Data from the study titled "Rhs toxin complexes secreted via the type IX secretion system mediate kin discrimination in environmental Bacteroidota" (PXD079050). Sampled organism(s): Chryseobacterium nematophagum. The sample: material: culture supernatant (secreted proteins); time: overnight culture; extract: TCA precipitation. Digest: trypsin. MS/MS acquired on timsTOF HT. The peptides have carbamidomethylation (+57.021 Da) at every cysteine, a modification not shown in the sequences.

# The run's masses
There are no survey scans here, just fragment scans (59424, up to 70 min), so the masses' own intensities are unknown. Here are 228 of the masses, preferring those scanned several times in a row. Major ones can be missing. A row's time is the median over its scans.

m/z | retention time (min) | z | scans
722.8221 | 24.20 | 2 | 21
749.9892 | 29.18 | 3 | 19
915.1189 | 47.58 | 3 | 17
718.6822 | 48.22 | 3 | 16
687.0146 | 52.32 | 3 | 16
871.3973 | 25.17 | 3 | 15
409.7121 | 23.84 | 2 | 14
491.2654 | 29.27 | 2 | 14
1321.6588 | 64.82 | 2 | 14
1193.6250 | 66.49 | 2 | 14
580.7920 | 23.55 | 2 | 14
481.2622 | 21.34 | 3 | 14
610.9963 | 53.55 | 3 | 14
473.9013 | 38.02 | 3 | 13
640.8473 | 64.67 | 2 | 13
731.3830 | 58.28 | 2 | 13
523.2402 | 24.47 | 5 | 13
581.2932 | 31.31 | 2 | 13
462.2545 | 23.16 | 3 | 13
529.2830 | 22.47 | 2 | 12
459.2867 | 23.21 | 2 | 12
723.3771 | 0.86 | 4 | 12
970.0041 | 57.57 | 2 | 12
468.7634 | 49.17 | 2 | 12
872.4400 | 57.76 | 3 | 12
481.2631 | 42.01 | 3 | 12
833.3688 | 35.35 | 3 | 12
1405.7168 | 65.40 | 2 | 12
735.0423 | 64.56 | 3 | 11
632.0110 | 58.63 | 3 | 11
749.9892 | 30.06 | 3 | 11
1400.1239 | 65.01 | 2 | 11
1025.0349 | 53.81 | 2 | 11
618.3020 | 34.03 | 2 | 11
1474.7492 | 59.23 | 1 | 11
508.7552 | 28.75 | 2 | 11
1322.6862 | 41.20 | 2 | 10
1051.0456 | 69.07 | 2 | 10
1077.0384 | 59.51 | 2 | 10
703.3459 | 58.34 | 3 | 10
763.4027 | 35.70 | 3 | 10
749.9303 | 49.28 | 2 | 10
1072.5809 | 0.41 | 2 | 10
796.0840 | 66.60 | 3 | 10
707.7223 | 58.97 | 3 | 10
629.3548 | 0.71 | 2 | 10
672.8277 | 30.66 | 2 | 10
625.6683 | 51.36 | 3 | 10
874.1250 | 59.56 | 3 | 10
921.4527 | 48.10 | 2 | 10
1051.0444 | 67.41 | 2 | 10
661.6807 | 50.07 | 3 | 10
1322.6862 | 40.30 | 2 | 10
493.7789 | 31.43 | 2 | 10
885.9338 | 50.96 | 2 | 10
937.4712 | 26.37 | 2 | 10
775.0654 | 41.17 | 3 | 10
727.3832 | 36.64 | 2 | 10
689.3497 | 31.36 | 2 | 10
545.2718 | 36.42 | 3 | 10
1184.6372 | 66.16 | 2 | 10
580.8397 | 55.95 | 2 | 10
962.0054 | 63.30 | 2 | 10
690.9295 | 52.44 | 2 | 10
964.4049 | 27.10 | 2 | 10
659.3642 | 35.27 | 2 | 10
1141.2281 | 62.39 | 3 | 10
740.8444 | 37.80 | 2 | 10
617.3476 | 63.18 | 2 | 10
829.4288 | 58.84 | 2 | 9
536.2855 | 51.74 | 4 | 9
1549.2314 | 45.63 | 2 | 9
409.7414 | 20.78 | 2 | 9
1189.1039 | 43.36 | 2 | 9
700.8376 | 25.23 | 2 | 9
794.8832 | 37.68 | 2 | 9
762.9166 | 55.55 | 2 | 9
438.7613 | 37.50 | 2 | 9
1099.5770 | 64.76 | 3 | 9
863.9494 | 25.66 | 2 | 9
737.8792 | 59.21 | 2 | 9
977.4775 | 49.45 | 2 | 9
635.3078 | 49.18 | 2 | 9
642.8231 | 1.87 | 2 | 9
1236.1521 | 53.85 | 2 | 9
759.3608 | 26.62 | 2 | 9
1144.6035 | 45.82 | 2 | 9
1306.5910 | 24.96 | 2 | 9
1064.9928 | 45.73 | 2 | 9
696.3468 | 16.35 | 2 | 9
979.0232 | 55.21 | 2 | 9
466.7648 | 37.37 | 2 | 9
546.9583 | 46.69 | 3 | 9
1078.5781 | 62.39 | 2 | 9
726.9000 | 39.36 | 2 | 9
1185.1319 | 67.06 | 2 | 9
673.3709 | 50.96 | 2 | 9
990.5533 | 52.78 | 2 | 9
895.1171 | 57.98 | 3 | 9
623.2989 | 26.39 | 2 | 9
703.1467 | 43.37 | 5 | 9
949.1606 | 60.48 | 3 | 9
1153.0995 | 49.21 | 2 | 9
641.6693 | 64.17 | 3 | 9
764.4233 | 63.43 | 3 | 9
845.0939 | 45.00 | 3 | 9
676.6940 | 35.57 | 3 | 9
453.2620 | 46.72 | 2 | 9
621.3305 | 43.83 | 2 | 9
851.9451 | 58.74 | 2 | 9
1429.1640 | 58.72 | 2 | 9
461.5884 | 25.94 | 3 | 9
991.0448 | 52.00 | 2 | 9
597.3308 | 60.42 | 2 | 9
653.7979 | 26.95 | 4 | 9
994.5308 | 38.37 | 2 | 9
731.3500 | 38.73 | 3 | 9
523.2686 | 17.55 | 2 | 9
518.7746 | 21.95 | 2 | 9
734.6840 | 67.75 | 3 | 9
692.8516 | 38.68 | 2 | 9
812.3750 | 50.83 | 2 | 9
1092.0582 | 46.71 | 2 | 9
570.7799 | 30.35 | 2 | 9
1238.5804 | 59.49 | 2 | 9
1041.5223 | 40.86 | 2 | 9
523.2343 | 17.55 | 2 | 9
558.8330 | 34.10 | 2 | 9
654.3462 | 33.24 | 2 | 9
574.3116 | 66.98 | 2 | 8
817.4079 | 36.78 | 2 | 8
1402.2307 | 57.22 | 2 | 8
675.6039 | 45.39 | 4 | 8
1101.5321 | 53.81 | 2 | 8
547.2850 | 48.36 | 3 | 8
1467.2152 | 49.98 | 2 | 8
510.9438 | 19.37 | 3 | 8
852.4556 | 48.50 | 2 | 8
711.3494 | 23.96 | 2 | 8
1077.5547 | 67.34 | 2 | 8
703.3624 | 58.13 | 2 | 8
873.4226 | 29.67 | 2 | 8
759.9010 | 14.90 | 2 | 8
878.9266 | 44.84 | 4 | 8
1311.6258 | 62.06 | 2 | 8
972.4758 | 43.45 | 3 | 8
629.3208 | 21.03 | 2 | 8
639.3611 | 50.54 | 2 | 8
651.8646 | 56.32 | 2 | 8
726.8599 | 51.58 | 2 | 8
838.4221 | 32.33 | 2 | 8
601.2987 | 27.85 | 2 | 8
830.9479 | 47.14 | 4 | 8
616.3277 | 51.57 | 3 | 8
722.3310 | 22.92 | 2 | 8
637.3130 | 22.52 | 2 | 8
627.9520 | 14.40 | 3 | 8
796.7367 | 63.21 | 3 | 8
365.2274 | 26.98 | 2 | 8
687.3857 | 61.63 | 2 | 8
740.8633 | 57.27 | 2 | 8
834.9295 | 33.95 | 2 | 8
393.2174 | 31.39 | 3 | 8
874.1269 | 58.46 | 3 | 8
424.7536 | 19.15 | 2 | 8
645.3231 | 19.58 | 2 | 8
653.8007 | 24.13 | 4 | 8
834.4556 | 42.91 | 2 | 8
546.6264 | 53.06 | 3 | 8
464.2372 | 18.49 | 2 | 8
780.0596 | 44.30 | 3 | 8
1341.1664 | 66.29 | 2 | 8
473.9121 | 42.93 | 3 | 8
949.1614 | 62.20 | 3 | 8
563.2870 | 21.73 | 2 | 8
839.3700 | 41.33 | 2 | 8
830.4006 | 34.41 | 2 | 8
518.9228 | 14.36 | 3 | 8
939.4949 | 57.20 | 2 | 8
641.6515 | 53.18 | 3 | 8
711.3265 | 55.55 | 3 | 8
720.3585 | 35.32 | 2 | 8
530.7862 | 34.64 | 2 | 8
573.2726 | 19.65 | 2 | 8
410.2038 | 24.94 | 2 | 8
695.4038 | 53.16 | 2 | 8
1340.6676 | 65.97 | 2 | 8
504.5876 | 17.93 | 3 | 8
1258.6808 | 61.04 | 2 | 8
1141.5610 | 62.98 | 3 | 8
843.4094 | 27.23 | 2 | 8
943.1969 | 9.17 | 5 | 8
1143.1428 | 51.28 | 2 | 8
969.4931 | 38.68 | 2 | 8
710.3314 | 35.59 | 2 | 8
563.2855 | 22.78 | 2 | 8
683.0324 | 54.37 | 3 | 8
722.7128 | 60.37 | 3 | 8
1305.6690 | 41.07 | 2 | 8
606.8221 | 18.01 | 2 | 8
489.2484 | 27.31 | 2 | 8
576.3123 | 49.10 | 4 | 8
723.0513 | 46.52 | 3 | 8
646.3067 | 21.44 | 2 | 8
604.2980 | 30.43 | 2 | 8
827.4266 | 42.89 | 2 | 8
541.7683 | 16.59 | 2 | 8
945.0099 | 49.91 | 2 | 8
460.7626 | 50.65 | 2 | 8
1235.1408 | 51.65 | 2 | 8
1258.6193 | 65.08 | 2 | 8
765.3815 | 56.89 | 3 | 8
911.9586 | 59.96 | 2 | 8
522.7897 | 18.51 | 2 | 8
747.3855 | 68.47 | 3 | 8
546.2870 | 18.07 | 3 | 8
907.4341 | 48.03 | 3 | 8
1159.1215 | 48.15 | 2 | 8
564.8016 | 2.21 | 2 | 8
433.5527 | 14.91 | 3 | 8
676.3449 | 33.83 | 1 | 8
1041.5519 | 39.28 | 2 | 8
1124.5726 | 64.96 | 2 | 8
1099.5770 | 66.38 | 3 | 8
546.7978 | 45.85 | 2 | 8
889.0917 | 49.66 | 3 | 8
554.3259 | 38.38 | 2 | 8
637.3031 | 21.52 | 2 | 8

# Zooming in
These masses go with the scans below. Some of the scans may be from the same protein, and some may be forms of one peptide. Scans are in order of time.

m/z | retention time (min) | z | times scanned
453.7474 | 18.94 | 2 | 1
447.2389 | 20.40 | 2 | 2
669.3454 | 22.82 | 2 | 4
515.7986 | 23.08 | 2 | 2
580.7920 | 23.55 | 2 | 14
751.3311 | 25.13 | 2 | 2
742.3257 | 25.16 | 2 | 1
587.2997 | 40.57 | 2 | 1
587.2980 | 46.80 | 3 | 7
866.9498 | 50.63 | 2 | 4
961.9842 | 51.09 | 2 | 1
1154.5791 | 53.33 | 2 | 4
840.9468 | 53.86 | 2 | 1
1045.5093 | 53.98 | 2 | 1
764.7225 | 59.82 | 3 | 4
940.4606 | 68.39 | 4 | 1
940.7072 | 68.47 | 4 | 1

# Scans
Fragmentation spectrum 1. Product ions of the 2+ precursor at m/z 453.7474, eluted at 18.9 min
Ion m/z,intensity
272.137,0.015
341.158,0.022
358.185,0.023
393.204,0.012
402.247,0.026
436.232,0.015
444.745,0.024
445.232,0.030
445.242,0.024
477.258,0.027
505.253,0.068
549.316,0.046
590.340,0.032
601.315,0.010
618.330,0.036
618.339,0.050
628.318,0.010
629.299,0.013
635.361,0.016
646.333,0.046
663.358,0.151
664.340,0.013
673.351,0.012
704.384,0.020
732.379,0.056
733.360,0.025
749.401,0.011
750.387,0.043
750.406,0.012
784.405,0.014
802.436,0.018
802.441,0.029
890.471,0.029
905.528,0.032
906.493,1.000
Identified fragments: 402.247 is y3 | 549.316 is y4 | 663.358 is y5 | 358.185 is b3 | 505.253 is b4 | 618.339 is b5 | 732.379 is b6 | 272.137 is y2-NH3 | 646.333 is y5-NH3 | 802.436 is y6-NH3 | 341.158 is b3-NH3 | 601.315 is b5-NH3 | 477.258 is a4 | 590.340 is a5 | 704.384 is a6 | 444.745 is prec-H2O²⁺ | 906.493 is prec | 445.242 is prec-H2O²⁺ isotope
What it could be:
* SRNFINR, 0.99

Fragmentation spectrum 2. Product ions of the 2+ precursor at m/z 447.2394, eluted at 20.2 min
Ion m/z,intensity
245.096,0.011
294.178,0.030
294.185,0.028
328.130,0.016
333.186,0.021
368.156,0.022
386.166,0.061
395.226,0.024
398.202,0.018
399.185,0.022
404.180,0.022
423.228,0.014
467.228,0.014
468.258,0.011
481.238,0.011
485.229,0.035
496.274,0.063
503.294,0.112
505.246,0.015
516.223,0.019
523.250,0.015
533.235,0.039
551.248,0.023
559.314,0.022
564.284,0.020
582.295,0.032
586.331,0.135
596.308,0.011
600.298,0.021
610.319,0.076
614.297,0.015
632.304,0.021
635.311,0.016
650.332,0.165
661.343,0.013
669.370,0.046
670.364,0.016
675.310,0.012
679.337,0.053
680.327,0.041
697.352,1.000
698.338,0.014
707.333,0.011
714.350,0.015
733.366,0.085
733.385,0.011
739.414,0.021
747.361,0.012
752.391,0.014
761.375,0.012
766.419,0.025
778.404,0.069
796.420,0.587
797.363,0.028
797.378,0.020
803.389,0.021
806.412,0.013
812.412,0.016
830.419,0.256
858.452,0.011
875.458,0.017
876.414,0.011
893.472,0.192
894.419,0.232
Identified fragments: 294.178 is y2 | 395.226 is y3 | 496.274 is y4 | 610.319 is y5 | 697.352 is y6 | 796.420 is y7 | 398.202 is b4 | 600.298 is b6 | 747.361 is b7 | 679.337 is y6-H2O | 680.327 is y6-NH3 | 778.404 is y7-H2O | 481.238 is b5-H2O | 582.295 is b6-H2O | 893.472 is prec
What it could be:
* PVSNTTFK, 0.99

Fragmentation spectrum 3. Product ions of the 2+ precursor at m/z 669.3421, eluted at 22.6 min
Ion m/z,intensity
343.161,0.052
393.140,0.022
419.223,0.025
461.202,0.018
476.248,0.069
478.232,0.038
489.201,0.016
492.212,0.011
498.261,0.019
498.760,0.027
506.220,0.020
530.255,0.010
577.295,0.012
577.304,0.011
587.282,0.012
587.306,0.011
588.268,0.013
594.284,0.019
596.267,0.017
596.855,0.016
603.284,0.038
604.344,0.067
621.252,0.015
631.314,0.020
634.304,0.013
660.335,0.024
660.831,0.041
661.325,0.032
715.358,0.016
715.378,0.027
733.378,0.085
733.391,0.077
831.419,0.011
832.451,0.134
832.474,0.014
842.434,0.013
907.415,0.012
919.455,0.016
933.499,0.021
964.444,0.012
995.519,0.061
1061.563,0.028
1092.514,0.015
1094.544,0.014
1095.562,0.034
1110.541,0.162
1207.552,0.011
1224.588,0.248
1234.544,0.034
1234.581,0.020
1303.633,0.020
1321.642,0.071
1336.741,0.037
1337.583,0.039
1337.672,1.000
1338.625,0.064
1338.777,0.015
Identified fragments: 419.223 is y4 | 476.248 is y5 | 604.344 is y6 | 733.378 is y7 | 832.451 is y8 | 995.519 is y9 | 498.261 is y9²⁺ | 1110.541 is y10 | 1224.588 is y11 | 343.161 is b3 | 506.220 is b4 | 919.455 is b8 | 587.306 is y6-NH3 | 715.378 is y7-H2O | 1092.514 is y10-H2O | 1207.552 is y11-NH3 | 489.201 is b4-NH3 | 587.282 is b5-H2O | 588.268 is b5-NH3 | 478.232 is a4 | 660.335 is prec-H2O²⁺ | 660.831 is prec-NH3²⁺ | 1337.672 is prec | 393.140 is internal NDY
What it could be:
* INDYVEKGSQGK, 0.75

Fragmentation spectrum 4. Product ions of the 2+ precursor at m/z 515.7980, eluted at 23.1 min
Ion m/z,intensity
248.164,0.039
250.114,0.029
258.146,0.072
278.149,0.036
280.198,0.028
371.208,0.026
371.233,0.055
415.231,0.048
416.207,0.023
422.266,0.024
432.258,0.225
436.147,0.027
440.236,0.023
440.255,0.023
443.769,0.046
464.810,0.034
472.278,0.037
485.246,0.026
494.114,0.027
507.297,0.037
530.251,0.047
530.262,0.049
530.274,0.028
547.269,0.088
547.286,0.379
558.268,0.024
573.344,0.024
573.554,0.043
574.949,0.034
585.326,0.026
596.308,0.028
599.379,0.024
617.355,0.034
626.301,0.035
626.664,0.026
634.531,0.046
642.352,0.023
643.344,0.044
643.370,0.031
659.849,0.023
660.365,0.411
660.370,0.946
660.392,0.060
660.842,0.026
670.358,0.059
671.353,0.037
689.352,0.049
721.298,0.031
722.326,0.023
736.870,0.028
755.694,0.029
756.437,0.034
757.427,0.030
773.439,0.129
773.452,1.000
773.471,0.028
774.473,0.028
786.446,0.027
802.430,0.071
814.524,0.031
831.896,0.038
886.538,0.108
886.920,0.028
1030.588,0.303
Identified fragments: 432.258 is y3 | 547.286 is y4 | 660.370 is y5 | 773.452 is y6 | 886.538 is y7 | 443.769 is y7²⁺ | 258.146 is b3 | 371.233 is b4 | 415.231 is y3-NH3 | 530.262 is y4-NH3 | 642.352 is y5-H2O | 643.344 is y5-NH3 | 1030.588 is prec
What it could be:
* SGIILDKER, 0.99

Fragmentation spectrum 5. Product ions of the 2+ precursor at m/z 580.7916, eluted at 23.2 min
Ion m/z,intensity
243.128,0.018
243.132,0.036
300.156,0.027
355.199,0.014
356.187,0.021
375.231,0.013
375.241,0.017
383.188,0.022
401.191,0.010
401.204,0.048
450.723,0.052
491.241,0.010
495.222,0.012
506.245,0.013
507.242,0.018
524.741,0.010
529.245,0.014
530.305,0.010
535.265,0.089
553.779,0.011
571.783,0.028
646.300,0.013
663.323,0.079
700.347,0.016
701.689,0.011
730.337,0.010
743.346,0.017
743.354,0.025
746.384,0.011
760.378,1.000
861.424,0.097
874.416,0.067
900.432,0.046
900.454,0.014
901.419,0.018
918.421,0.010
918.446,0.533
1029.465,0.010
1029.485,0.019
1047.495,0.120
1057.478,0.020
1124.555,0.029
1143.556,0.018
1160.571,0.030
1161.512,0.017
Identified fragments: no ion series assigned
What it could be: unassigned

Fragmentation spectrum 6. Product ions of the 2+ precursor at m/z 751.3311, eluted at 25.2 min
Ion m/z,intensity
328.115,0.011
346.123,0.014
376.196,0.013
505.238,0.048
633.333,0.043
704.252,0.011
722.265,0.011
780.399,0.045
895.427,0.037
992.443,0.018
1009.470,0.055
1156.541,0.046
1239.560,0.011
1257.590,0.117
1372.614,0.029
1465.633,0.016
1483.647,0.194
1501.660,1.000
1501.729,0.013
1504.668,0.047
Identified fragments: 376.196 is y3 | 505.238 is y4 | 633.333 is y5 | 780.399 is y6 | 895.427 is y7 | 1009.470 is y8 | 1156.541 is y9 | 1257.590 is y10 | 1372.614 is y11 | 346.123 is b3 | 722.265 is b6 | 992.443 is y8-NH3 | 328.115 is b3-H2O | 704.252 is b6-H2O | 1501.660 is prec
What it could be:
* EDTFNDFKENSR, 0.99

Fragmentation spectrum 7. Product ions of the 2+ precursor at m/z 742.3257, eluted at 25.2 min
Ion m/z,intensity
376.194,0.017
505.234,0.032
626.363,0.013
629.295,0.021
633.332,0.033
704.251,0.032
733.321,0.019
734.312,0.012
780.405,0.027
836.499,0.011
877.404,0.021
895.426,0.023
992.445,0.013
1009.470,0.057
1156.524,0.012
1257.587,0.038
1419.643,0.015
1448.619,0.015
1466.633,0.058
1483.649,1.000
Compared with scan 6, this peptide measures about 18.01 Da lighter. Recurring here: that scan's y3, y4, y5, y6, y7, y8 and y10. Shifted by that mass: that scan's b6 to 704.251.
Identified fragments: 376.194 is y3 | 505.234 is y4 | 633.332 is y5 | 780.405 is y6 | 895.426 is y7 | 1009.470 is y8 | 1257.587 is y10 | 629.295 is y10²⁺ | 704.251 is b6 | 992.445 is y8-NH3 | 733.321 is prec-H2O²⁺ | 1483.649 is prec
What it could be:
* ED(-h2o)TFNDFKENSR, 0.55
* E(-h2o)DTFNDFKENSR, 0.35
The fragments leave the site open.

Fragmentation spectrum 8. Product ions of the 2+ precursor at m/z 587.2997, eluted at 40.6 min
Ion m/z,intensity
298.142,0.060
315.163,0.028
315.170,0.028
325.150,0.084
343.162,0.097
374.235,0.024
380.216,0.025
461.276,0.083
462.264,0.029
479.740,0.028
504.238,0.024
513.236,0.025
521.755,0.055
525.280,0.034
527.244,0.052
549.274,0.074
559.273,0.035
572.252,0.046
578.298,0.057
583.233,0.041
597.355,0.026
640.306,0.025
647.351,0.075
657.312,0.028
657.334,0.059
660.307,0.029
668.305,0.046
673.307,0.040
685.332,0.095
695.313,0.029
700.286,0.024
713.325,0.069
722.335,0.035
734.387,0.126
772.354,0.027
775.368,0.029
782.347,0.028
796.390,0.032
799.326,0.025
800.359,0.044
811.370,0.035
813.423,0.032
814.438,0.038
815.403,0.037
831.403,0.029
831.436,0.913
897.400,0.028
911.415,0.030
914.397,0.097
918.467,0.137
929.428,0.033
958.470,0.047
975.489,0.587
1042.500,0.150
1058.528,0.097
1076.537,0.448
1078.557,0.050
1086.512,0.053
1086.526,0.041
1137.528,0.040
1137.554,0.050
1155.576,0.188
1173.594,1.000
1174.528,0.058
Identified fragments: 374.235 is y3 | 461.276 is y4 | 647.351 is y5 | 734.387 is y6 | 831.436 is y7 | 918.467 is y8 | 975.489 is y9 | 1076.537 is y10 | 343.162 is b4 | 527.244 is b6 | 713.325 is b7 | 800.359 is b8 | 914.397 is b9 | 315.170 is y5-H2O²⁺ | 813.423 is y7-H2O | 958.470 is y9-NH3 | 479.740 is y9-NH3²⁺ | 1058.528 is y10-H2O | 325.150 is b4-H2O | 695.313 is b7-H2O | 782.347 is b8-H2O | 685.332 is a7 | 578.298 is prec-H2O²⁺ | 1173.594 is prec
What it could be:
* PTGSPSWSNIK, 0.99

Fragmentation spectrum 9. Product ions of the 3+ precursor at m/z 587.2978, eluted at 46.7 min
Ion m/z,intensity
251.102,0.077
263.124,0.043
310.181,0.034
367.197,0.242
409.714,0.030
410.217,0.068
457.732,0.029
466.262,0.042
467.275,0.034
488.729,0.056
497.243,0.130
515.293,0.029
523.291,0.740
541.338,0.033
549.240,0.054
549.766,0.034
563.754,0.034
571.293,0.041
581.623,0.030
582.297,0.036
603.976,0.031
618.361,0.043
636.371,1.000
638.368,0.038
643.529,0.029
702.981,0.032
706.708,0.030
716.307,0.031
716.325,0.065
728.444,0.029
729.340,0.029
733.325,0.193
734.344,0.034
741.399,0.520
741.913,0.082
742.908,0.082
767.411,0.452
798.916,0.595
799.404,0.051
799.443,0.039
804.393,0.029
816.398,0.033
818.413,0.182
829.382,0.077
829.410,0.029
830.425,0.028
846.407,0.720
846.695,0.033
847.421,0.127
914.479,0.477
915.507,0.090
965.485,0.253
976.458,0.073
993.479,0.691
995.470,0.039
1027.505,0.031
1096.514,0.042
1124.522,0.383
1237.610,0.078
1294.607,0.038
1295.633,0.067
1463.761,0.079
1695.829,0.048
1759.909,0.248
Identified fragments: 310.181 is y2 | 367.197 is y3 | 466.262 is y4 | 523.291 is y5 | 636.371 is y6 | 767.411 is y7 | 914.479 is y8 | 741.399 is y13²⁺ | 798.916 is y14²⁺ | 549.240 is b4 | 733.325 is b6 | 846.407 is b7 | 993.479 is b8 | 497.243 is b8²⁺ | 1124.522 is b9 | 1237.610 is b10 | 1294.607 is b11 | 1463.761 is y13-H2O | 716.307 is b6-NH3 | 829.382 is b7-NH3 | 976.458 is b8-NH3 | 488.729 is b8-NH3²⁺ | 251.102 is a2 | 818.413 is a7 | 965.485 is a8 | 581.623 is prec-NH3³⁺
What it could be:
* YDNRPSLFMLGVGYK, 0.99

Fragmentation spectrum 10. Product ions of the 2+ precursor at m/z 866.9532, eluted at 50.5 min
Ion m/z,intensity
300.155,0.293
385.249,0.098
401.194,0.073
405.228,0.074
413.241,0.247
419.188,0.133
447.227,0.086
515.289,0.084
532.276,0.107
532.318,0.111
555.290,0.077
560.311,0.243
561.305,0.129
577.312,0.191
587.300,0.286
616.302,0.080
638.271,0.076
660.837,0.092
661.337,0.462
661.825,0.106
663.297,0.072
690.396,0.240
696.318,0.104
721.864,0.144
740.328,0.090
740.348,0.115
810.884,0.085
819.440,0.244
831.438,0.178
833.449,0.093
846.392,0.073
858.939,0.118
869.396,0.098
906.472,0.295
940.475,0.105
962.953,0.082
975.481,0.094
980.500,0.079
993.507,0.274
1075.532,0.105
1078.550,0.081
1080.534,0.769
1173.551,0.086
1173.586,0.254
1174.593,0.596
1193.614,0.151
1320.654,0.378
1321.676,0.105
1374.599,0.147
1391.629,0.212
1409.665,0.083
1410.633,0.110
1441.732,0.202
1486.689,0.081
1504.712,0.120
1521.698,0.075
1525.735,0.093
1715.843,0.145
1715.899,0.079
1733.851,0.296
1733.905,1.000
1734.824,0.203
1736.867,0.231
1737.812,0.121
Identified fragments: 831.438 is y7 | 975.481 is y9 | 1173.586 is y11 | 587.300 is y11²⁺ | 1320.654 is y12 | 660.837 is y12²⁺ | 300.155 is b3 | 413.241 is b4 | 560.311 is b5 | 532.318 is a5
What it could be:
* AN(deam)LIFPTGSPSWSNIK, 0.70

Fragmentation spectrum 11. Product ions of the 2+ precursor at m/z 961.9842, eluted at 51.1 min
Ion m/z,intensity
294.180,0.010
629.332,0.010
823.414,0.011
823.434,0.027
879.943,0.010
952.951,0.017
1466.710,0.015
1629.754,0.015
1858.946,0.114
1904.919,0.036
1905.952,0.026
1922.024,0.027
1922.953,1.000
Identified fragments: 294.180 is y2 | 1466.710 is b13 | 1629.754 is b14 | 1922.953 is prec
What it could be:
* YDNRPSLFM(ox)LGVGYKF, 0.60

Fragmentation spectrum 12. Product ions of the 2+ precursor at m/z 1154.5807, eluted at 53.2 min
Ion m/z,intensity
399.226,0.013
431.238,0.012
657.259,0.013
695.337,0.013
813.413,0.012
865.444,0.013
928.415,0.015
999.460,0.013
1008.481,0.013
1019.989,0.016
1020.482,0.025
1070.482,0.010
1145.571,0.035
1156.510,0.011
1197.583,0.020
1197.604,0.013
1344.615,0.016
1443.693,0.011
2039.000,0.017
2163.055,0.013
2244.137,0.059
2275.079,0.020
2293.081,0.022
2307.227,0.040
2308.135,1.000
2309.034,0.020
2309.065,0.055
Identified fragments: 431.238 is y3 | 1197.604 is y9 | 1344.615 is y10 | 1443.693 is y11 | 2039.000 is y16 | 1019.989 is y16²⁺ | 865.444 is b8 | 1145.571 is prec-H2O²⁺ | 2308.135 is prec | 1020.482 is y16²⁺ isotope
What it could be:
* VGLPTSFYVM(ox)PELYYTHFK, 0.90

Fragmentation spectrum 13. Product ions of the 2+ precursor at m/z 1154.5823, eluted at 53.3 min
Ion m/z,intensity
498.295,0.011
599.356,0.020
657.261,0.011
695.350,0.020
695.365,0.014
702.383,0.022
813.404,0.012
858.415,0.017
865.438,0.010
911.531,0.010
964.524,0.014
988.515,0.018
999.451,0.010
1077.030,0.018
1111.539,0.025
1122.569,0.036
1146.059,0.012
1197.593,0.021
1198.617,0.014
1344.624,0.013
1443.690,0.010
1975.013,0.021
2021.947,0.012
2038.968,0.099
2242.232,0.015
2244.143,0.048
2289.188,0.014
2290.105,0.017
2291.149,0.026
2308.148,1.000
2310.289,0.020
The same precursor as scan 12 and at about the same time. The peaks in common include scan 12's b8, y9, y10, y11 and y16.
Identified fragments: 695.350 is y5 | 858.415 is y6 | 1197.593 is y9 | 1344.624 is y10 | 1443.690 is y11 | 2038.968 is y16 | 702.383 is b7 | 865.438 is b8 | 964.524 is b9 | 1111.539 is b10 | 2021.947 is y16-NH3 | 1122.569 is prec-CH4SO²⁺ | 1146.059 is prec-NH3²⁺ | 2308.148 is prec
What it could be:
* VGLPTSFYVM(ox)PELYYTHFK, 0.90

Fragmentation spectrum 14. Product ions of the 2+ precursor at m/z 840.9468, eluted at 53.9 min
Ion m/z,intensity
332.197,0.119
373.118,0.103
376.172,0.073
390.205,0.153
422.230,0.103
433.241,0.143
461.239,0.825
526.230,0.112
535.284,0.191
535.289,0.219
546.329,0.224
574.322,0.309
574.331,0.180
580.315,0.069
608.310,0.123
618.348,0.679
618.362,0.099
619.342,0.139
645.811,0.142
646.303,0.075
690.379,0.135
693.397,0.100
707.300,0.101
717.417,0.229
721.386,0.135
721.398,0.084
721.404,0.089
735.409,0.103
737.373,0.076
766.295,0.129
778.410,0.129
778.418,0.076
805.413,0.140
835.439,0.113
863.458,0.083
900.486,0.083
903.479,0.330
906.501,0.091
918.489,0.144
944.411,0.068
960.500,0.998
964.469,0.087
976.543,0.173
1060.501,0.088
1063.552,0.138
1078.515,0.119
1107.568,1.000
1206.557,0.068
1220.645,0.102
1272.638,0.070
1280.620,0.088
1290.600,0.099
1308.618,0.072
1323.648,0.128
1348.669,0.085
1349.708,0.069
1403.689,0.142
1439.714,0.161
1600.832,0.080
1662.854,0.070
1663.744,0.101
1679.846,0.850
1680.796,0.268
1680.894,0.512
Identified fragments: 422.230 is y4 | 618.348 is y6 | 717.417 is y7 | 903.479 is y9 | 960.500 is y10 | 1107.568 is y11 | 1220.645 is y12 | 1349.708 is y13 | 805.413 is y15²⁺ | 332.197 is b3 | 461.239 is b4 | 574.322 is b5 | 721.386 is b6 | 778.410 is b7 | 835.439 is b8 | 964.469 is b9 | 1063.552 is b10 | 546.329 is a5 | 693.397 is a6 | 1680.894 is prec | 390.205 is internal IFE
What it could be:
* AIFEIFGGEVPVSSTK, 0.99
Probably co-isolated: EIWDYIQSLPQYK, charge 2, m/z 841.93; its peaks: 535.289 is y4 | 707.300 is b5 | 735.409 is y6 | 863.458 is y7 | 976.543 is y8

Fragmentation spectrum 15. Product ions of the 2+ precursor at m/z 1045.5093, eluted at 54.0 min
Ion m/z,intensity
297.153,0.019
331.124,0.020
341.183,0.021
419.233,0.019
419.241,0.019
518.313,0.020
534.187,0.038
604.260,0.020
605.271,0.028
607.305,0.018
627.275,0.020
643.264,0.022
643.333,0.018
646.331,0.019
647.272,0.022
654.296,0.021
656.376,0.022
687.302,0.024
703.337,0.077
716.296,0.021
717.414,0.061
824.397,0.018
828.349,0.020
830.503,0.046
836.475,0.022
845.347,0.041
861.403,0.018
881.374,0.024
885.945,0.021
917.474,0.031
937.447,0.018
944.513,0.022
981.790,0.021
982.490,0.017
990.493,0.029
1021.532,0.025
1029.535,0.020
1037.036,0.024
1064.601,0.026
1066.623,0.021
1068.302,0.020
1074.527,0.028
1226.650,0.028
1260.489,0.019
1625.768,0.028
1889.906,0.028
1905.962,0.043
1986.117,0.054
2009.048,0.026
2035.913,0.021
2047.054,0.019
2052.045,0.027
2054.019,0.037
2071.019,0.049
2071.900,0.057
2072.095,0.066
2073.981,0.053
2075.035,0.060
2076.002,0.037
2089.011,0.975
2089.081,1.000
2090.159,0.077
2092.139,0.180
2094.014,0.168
Identified fragments: 717.414 is y7 | 830.503 is y8 | 1064.601 is y10 | 1889.906 is y17 | 647.272 is b6 | 716.296 is b7-H2O | 845.347 is b8-H2O
What it could be:
* ISMGEESEYAYLATVDALK, 0.90

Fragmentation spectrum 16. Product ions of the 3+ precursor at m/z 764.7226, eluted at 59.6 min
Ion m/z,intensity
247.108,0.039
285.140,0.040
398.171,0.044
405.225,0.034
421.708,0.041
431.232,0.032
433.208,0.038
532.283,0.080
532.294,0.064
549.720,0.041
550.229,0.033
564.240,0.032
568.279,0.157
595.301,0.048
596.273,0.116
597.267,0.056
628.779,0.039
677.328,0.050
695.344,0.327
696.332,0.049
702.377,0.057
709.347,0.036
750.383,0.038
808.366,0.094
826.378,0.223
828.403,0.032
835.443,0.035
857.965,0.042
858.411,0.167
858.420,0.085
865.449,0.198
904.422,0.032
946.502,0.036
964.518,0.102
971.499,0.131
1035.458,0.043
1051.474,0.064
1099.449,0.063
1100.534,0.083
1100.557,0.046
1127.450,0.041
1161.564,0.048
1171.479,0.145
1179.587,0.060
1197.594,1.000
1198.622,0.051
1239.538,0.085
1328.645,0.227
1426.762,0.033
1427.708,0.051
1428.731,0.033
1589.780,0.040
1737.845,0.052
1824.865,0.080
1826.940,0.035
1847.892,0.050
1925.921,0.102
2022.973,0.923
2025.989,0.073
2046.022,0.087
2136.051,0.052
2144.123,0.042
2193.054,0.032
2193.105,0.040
Compared with scan 12, this peptide measures about 16.00 Da lighter. The peaks in common include that scan's b8, y3 and y9. Shifted by that mass: scan 12's y11 to 1427.708, y16 to 2022.973.
Identified fragments: 431.232 is y3 | 532.283 is y4 | 695.344 is y5 | 858.411 is y6 | 971.499 is y7 | 1100.534 is y8 | 1197.594 is y9 | 1328.645 is y10 | 1427.708 is y11 | 1737.845 is y13 | 1824.865 is y14 | 1925.921 is y15 | 2022.973 is y16 | 2136.051 is y17 | 2193.054 is y18 | 702.377 is b7 | 865.449 is b8 | 964.518 is b9 | 677.328 is y5-H2O | 1179.587 is y9-H2O | 904.422 is y14-NH3²⁺ | 946.502 is b9-H2O | 398.171 is internal SFY | 433.208 is internal PTSF | 596.273 is internal PTSFY
What it could be:
* VGLPTSFYVMPELYYTHFK, 0.99

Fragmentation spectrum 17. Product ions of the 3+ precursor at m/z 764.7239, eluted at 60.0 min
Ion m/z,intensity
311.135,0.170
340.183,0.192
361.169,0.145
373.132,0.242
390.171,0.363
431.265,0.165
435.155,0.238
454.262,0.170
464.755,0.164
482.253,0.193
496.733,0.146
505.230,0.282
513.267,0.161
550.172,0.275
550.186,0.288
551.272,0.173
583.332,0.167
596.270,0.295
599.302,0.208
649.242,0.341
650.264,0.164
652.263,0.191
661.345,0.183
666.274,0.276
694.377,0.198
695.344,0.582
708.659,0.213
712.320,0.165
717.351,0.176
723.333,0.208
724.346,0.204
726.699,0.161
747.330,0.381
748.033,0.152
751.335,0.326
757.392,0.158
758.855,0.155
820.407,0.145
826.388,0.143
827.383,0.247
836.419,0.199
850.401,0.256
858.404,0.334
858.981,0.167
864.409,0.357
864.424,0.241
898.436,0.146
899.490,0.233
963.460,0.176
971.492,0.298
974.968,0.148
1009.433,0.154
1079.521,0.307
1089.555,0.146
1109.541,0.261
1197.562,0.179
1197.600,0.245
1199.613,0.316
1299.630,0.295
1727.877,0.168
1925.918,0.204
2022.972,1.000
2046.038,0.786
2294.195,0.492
Same precursor as scan 16 and at about the same time. Recurring here: that scan's y5, y6, y7, y9, y15 and y16.
Identified fragments: 695.344 is y5 | 858.404 is y6 | 971.492 is y7 | 1197.600 is y9 | 599.302 is y9²⁺ | 1925.918 is y15 | 963.460 is y15²⁺ | 2022.972 is y16
What it could be:
* VGLPTSFYVMPELYYTHFK, 0.90

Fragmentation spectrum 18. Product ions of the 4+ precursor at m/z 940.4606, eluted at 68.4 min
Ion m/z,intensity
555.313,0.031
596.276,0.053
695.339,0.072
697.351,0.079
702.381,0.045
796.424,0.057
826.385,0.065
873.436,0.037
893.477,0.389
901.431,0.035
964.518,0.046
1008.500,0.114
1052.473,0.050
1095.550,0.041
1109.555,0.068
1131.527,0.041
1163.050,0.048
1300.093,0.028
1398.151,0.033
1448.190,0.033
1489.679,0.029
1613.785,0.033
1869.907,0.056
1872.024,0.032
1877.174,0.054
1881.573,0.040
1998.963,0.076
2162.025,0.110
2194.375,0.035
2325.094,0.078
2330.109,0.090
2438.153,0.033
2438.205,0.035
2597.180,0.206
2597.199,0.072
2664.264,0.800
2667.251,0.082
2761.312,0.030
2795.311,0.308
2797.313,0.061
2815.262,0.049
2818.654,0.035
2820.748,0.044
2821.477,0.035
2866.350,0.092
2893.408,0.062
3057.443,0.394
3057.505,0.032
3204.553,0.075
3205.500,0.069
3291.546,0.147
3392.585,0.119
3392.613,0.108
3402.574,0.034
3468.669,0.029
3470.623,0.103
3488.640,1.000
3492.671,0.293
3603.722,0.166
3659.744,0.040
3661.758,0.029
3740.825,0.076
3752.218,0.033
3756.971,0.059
Relative to scan 17, the neutral mass is about 1466.66 Da heavier. Moved by the same mass: scan 17's y5 to 2162.025 (y18 here), y6 to 2325.094 (y19 here), y7 to 2438.153 (y20 here), y9 to 2664.264 (y22 here), y15 to 3392.585 (y28 here).
Identified fragments: 697.351 is y6 | 796.424 is y7 | 893.477 is y8 | 1008.500 is y9 | 1109.555 is y10 | 1613.785 is y14 | 2162.025 is y18 | 2325.094 is y19 | 1163.050 is y19²⁺ | 2438.153 is y20 | 2664.264 is y22 | 2795.311 is y23 | 1398.151 is y23²⁺ | 3057.443 is y25 | 3204.553 is y26 | 3291.546 is y27 | 3392.585 is y28 | 1131.527 is y28³⁺ | 901.431 is y30⁴⁺ | 3659.744 is y31 | 555.313 is b6 | 702.381 is b7 | 964.518 is b9 | 1095.550 is b10 | 1998.963 is b17 | 2866.350 is b24 | 596.276 is internal PTSFY | 695.339 is internal PTSFYV
What it could be:
* VGLPTSFYVMPELYYTHFKNDFTDPVSNTTFK, 0.99

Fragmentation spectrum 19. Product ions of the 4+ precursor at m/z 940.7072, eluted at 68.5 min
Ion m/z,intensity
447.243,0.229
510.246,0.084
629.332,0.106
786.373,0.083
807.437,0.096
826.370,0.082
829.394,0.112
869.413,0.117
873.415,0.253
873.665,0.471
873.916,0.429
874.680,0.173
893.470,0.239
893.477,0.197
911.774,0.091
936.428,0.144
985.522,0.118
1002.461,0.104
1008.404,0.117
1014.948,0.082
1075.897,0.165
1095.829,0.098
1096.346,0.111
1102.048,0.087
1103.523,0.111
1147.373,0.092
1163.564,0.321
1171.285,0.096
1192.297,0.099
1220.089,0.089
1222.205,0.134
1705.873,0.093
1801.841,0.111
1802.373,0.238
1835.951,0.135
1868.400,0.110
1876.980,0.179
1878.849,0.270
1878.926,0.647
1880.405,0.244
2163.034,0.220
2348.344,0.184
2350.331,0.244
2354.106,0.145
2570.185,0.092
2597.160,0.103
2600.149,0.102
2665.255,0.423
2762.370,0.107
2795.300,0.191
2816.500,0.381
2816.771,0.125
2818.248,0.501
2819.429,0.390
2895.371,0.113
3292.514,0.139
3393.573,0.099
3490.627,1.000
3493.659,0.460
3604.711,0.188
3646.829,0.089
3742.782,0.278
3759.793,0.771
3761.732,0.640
Against scan 18, the neutral mass is about 0.99 Da heavier. Shared peaks include that scan's y8. Shifted by that mass: scan 18's y18 to 2163.034, y22 to 2665.255, y27 to 3292.514, y28 to 3393.573.
Identified fragments: 893.470 is y8 | 447.243 is y8²⁺ | 2163.034 is y18 | 1220.089 is y20²⁺ | 2665.255 is y22 | 2895.371 is y24 | 3292.514 is y27 | 3393.573 is y28 | 3490.627 is y29 | 873.415 is y29⁴⁺ | 1802.373 is y30²⁺ | 1880.405 is prec²⁺ | 3759.793 is prec | 873.665 is y29⁴⁺ isotope | 873.916 is y29⁴⁺ 2nd isotope
What it could be:
* VGLPTSFYVMPELYYTHFKN(deam)DFTDPVSNTTFK, 0.75

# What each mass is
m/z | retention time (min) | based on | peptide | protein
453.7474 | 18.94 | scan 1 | SRNFINR | PorT family protein (A0A3M7LHW3)
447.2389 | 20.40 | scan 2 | PVSNTTFK | PorT family protein (A0A3M7LHW3)
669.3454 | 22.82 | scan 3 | INDYVEKGSQGK (uncertain) | -
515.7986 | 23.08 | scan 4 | SGIILDKER | 3-oxoacyl-[acyl-carrier-protein] synthase 1 (A0A3M7LEP5)
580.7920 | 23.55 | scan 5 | unknown | -
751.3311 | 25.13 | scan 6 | EDTFNDFKENSR | PorT family protein (A0A3M7LHW3)
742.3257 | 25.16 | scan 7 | ED(-h2o)TFNDFKENSR (site uncertain) | PorT family protein (A0A3M7LHW3)
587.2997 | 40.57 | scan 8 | PTGSPSWSNIK | PorT family protein (A0A3M7LHW3)
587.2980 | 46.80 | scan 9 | YDNRPSLFMLGVGYK | PorT family protein (A0A3M7LHW3)
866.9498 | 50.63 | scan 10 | AN(deam)LIFPTGSPSWSNIK (uncertain) | PorT family protein (A0A3M7LHW3), if the peptide is right
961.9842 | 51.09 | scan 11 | YDNRPSLFM(ox)LGVGYKF (uncertain) | PorT family protein (A0A3M7LHW3), if the peptide is right
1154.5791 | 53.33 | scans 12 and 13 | VGLPTSFYVM(ox)PELYYTHFK | PorT family protein (A0A3M7LHW3)
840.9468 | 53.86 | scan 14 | AIFEIFGGEVPVSSTK | 3-oxoacyl-[acyl-carrier-protein] synthase 1 (A0A3M7LEP5)
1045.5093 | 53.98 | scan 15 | ISMGEESEYAYLATVDALK | 3-oxoacyl-[acyl-carrier-protein] synthase 1 (A0A3M7LEP5)
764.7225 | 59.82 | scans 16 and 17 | VGLPTSFYVMPELYYTHFK | PorT family protein (A0A3M7LHW3)
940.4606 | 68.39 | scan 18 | VGLPTSFYVMPELYYTHFKNDFTDPVSNTTFK | PorT family protein (A0A3M7LHW3)
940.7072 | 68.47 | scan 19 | VGLPTSFYVMPELYYTHFKN(deam)DFTDPVSNTTFK (uncertain) | PorT family protein (A0A3M7LHW3), if the peptide is right

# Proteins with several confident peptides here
- Scans 1, 2, 6, 7, 8, 9, 12, 13, 16, 17 and 18: 7 peptides of PorT family protein (D1632_01150, A0A3M7LHW3). These scans cover residues 31-41, 66-97, 133-144, 176-182 and 190-204 of its 205 residues. Scans 10, 11 and 19 may belong here too.
- Scans 4, 14 and 15: 3 peptides of 3-oxoacyl-[acyl-carrier-protein] synthase 1 (D1632_00815, A0A3M7LEP5). These scans cover residues 33-41, 69-87 and 315-330 of its 407 residues.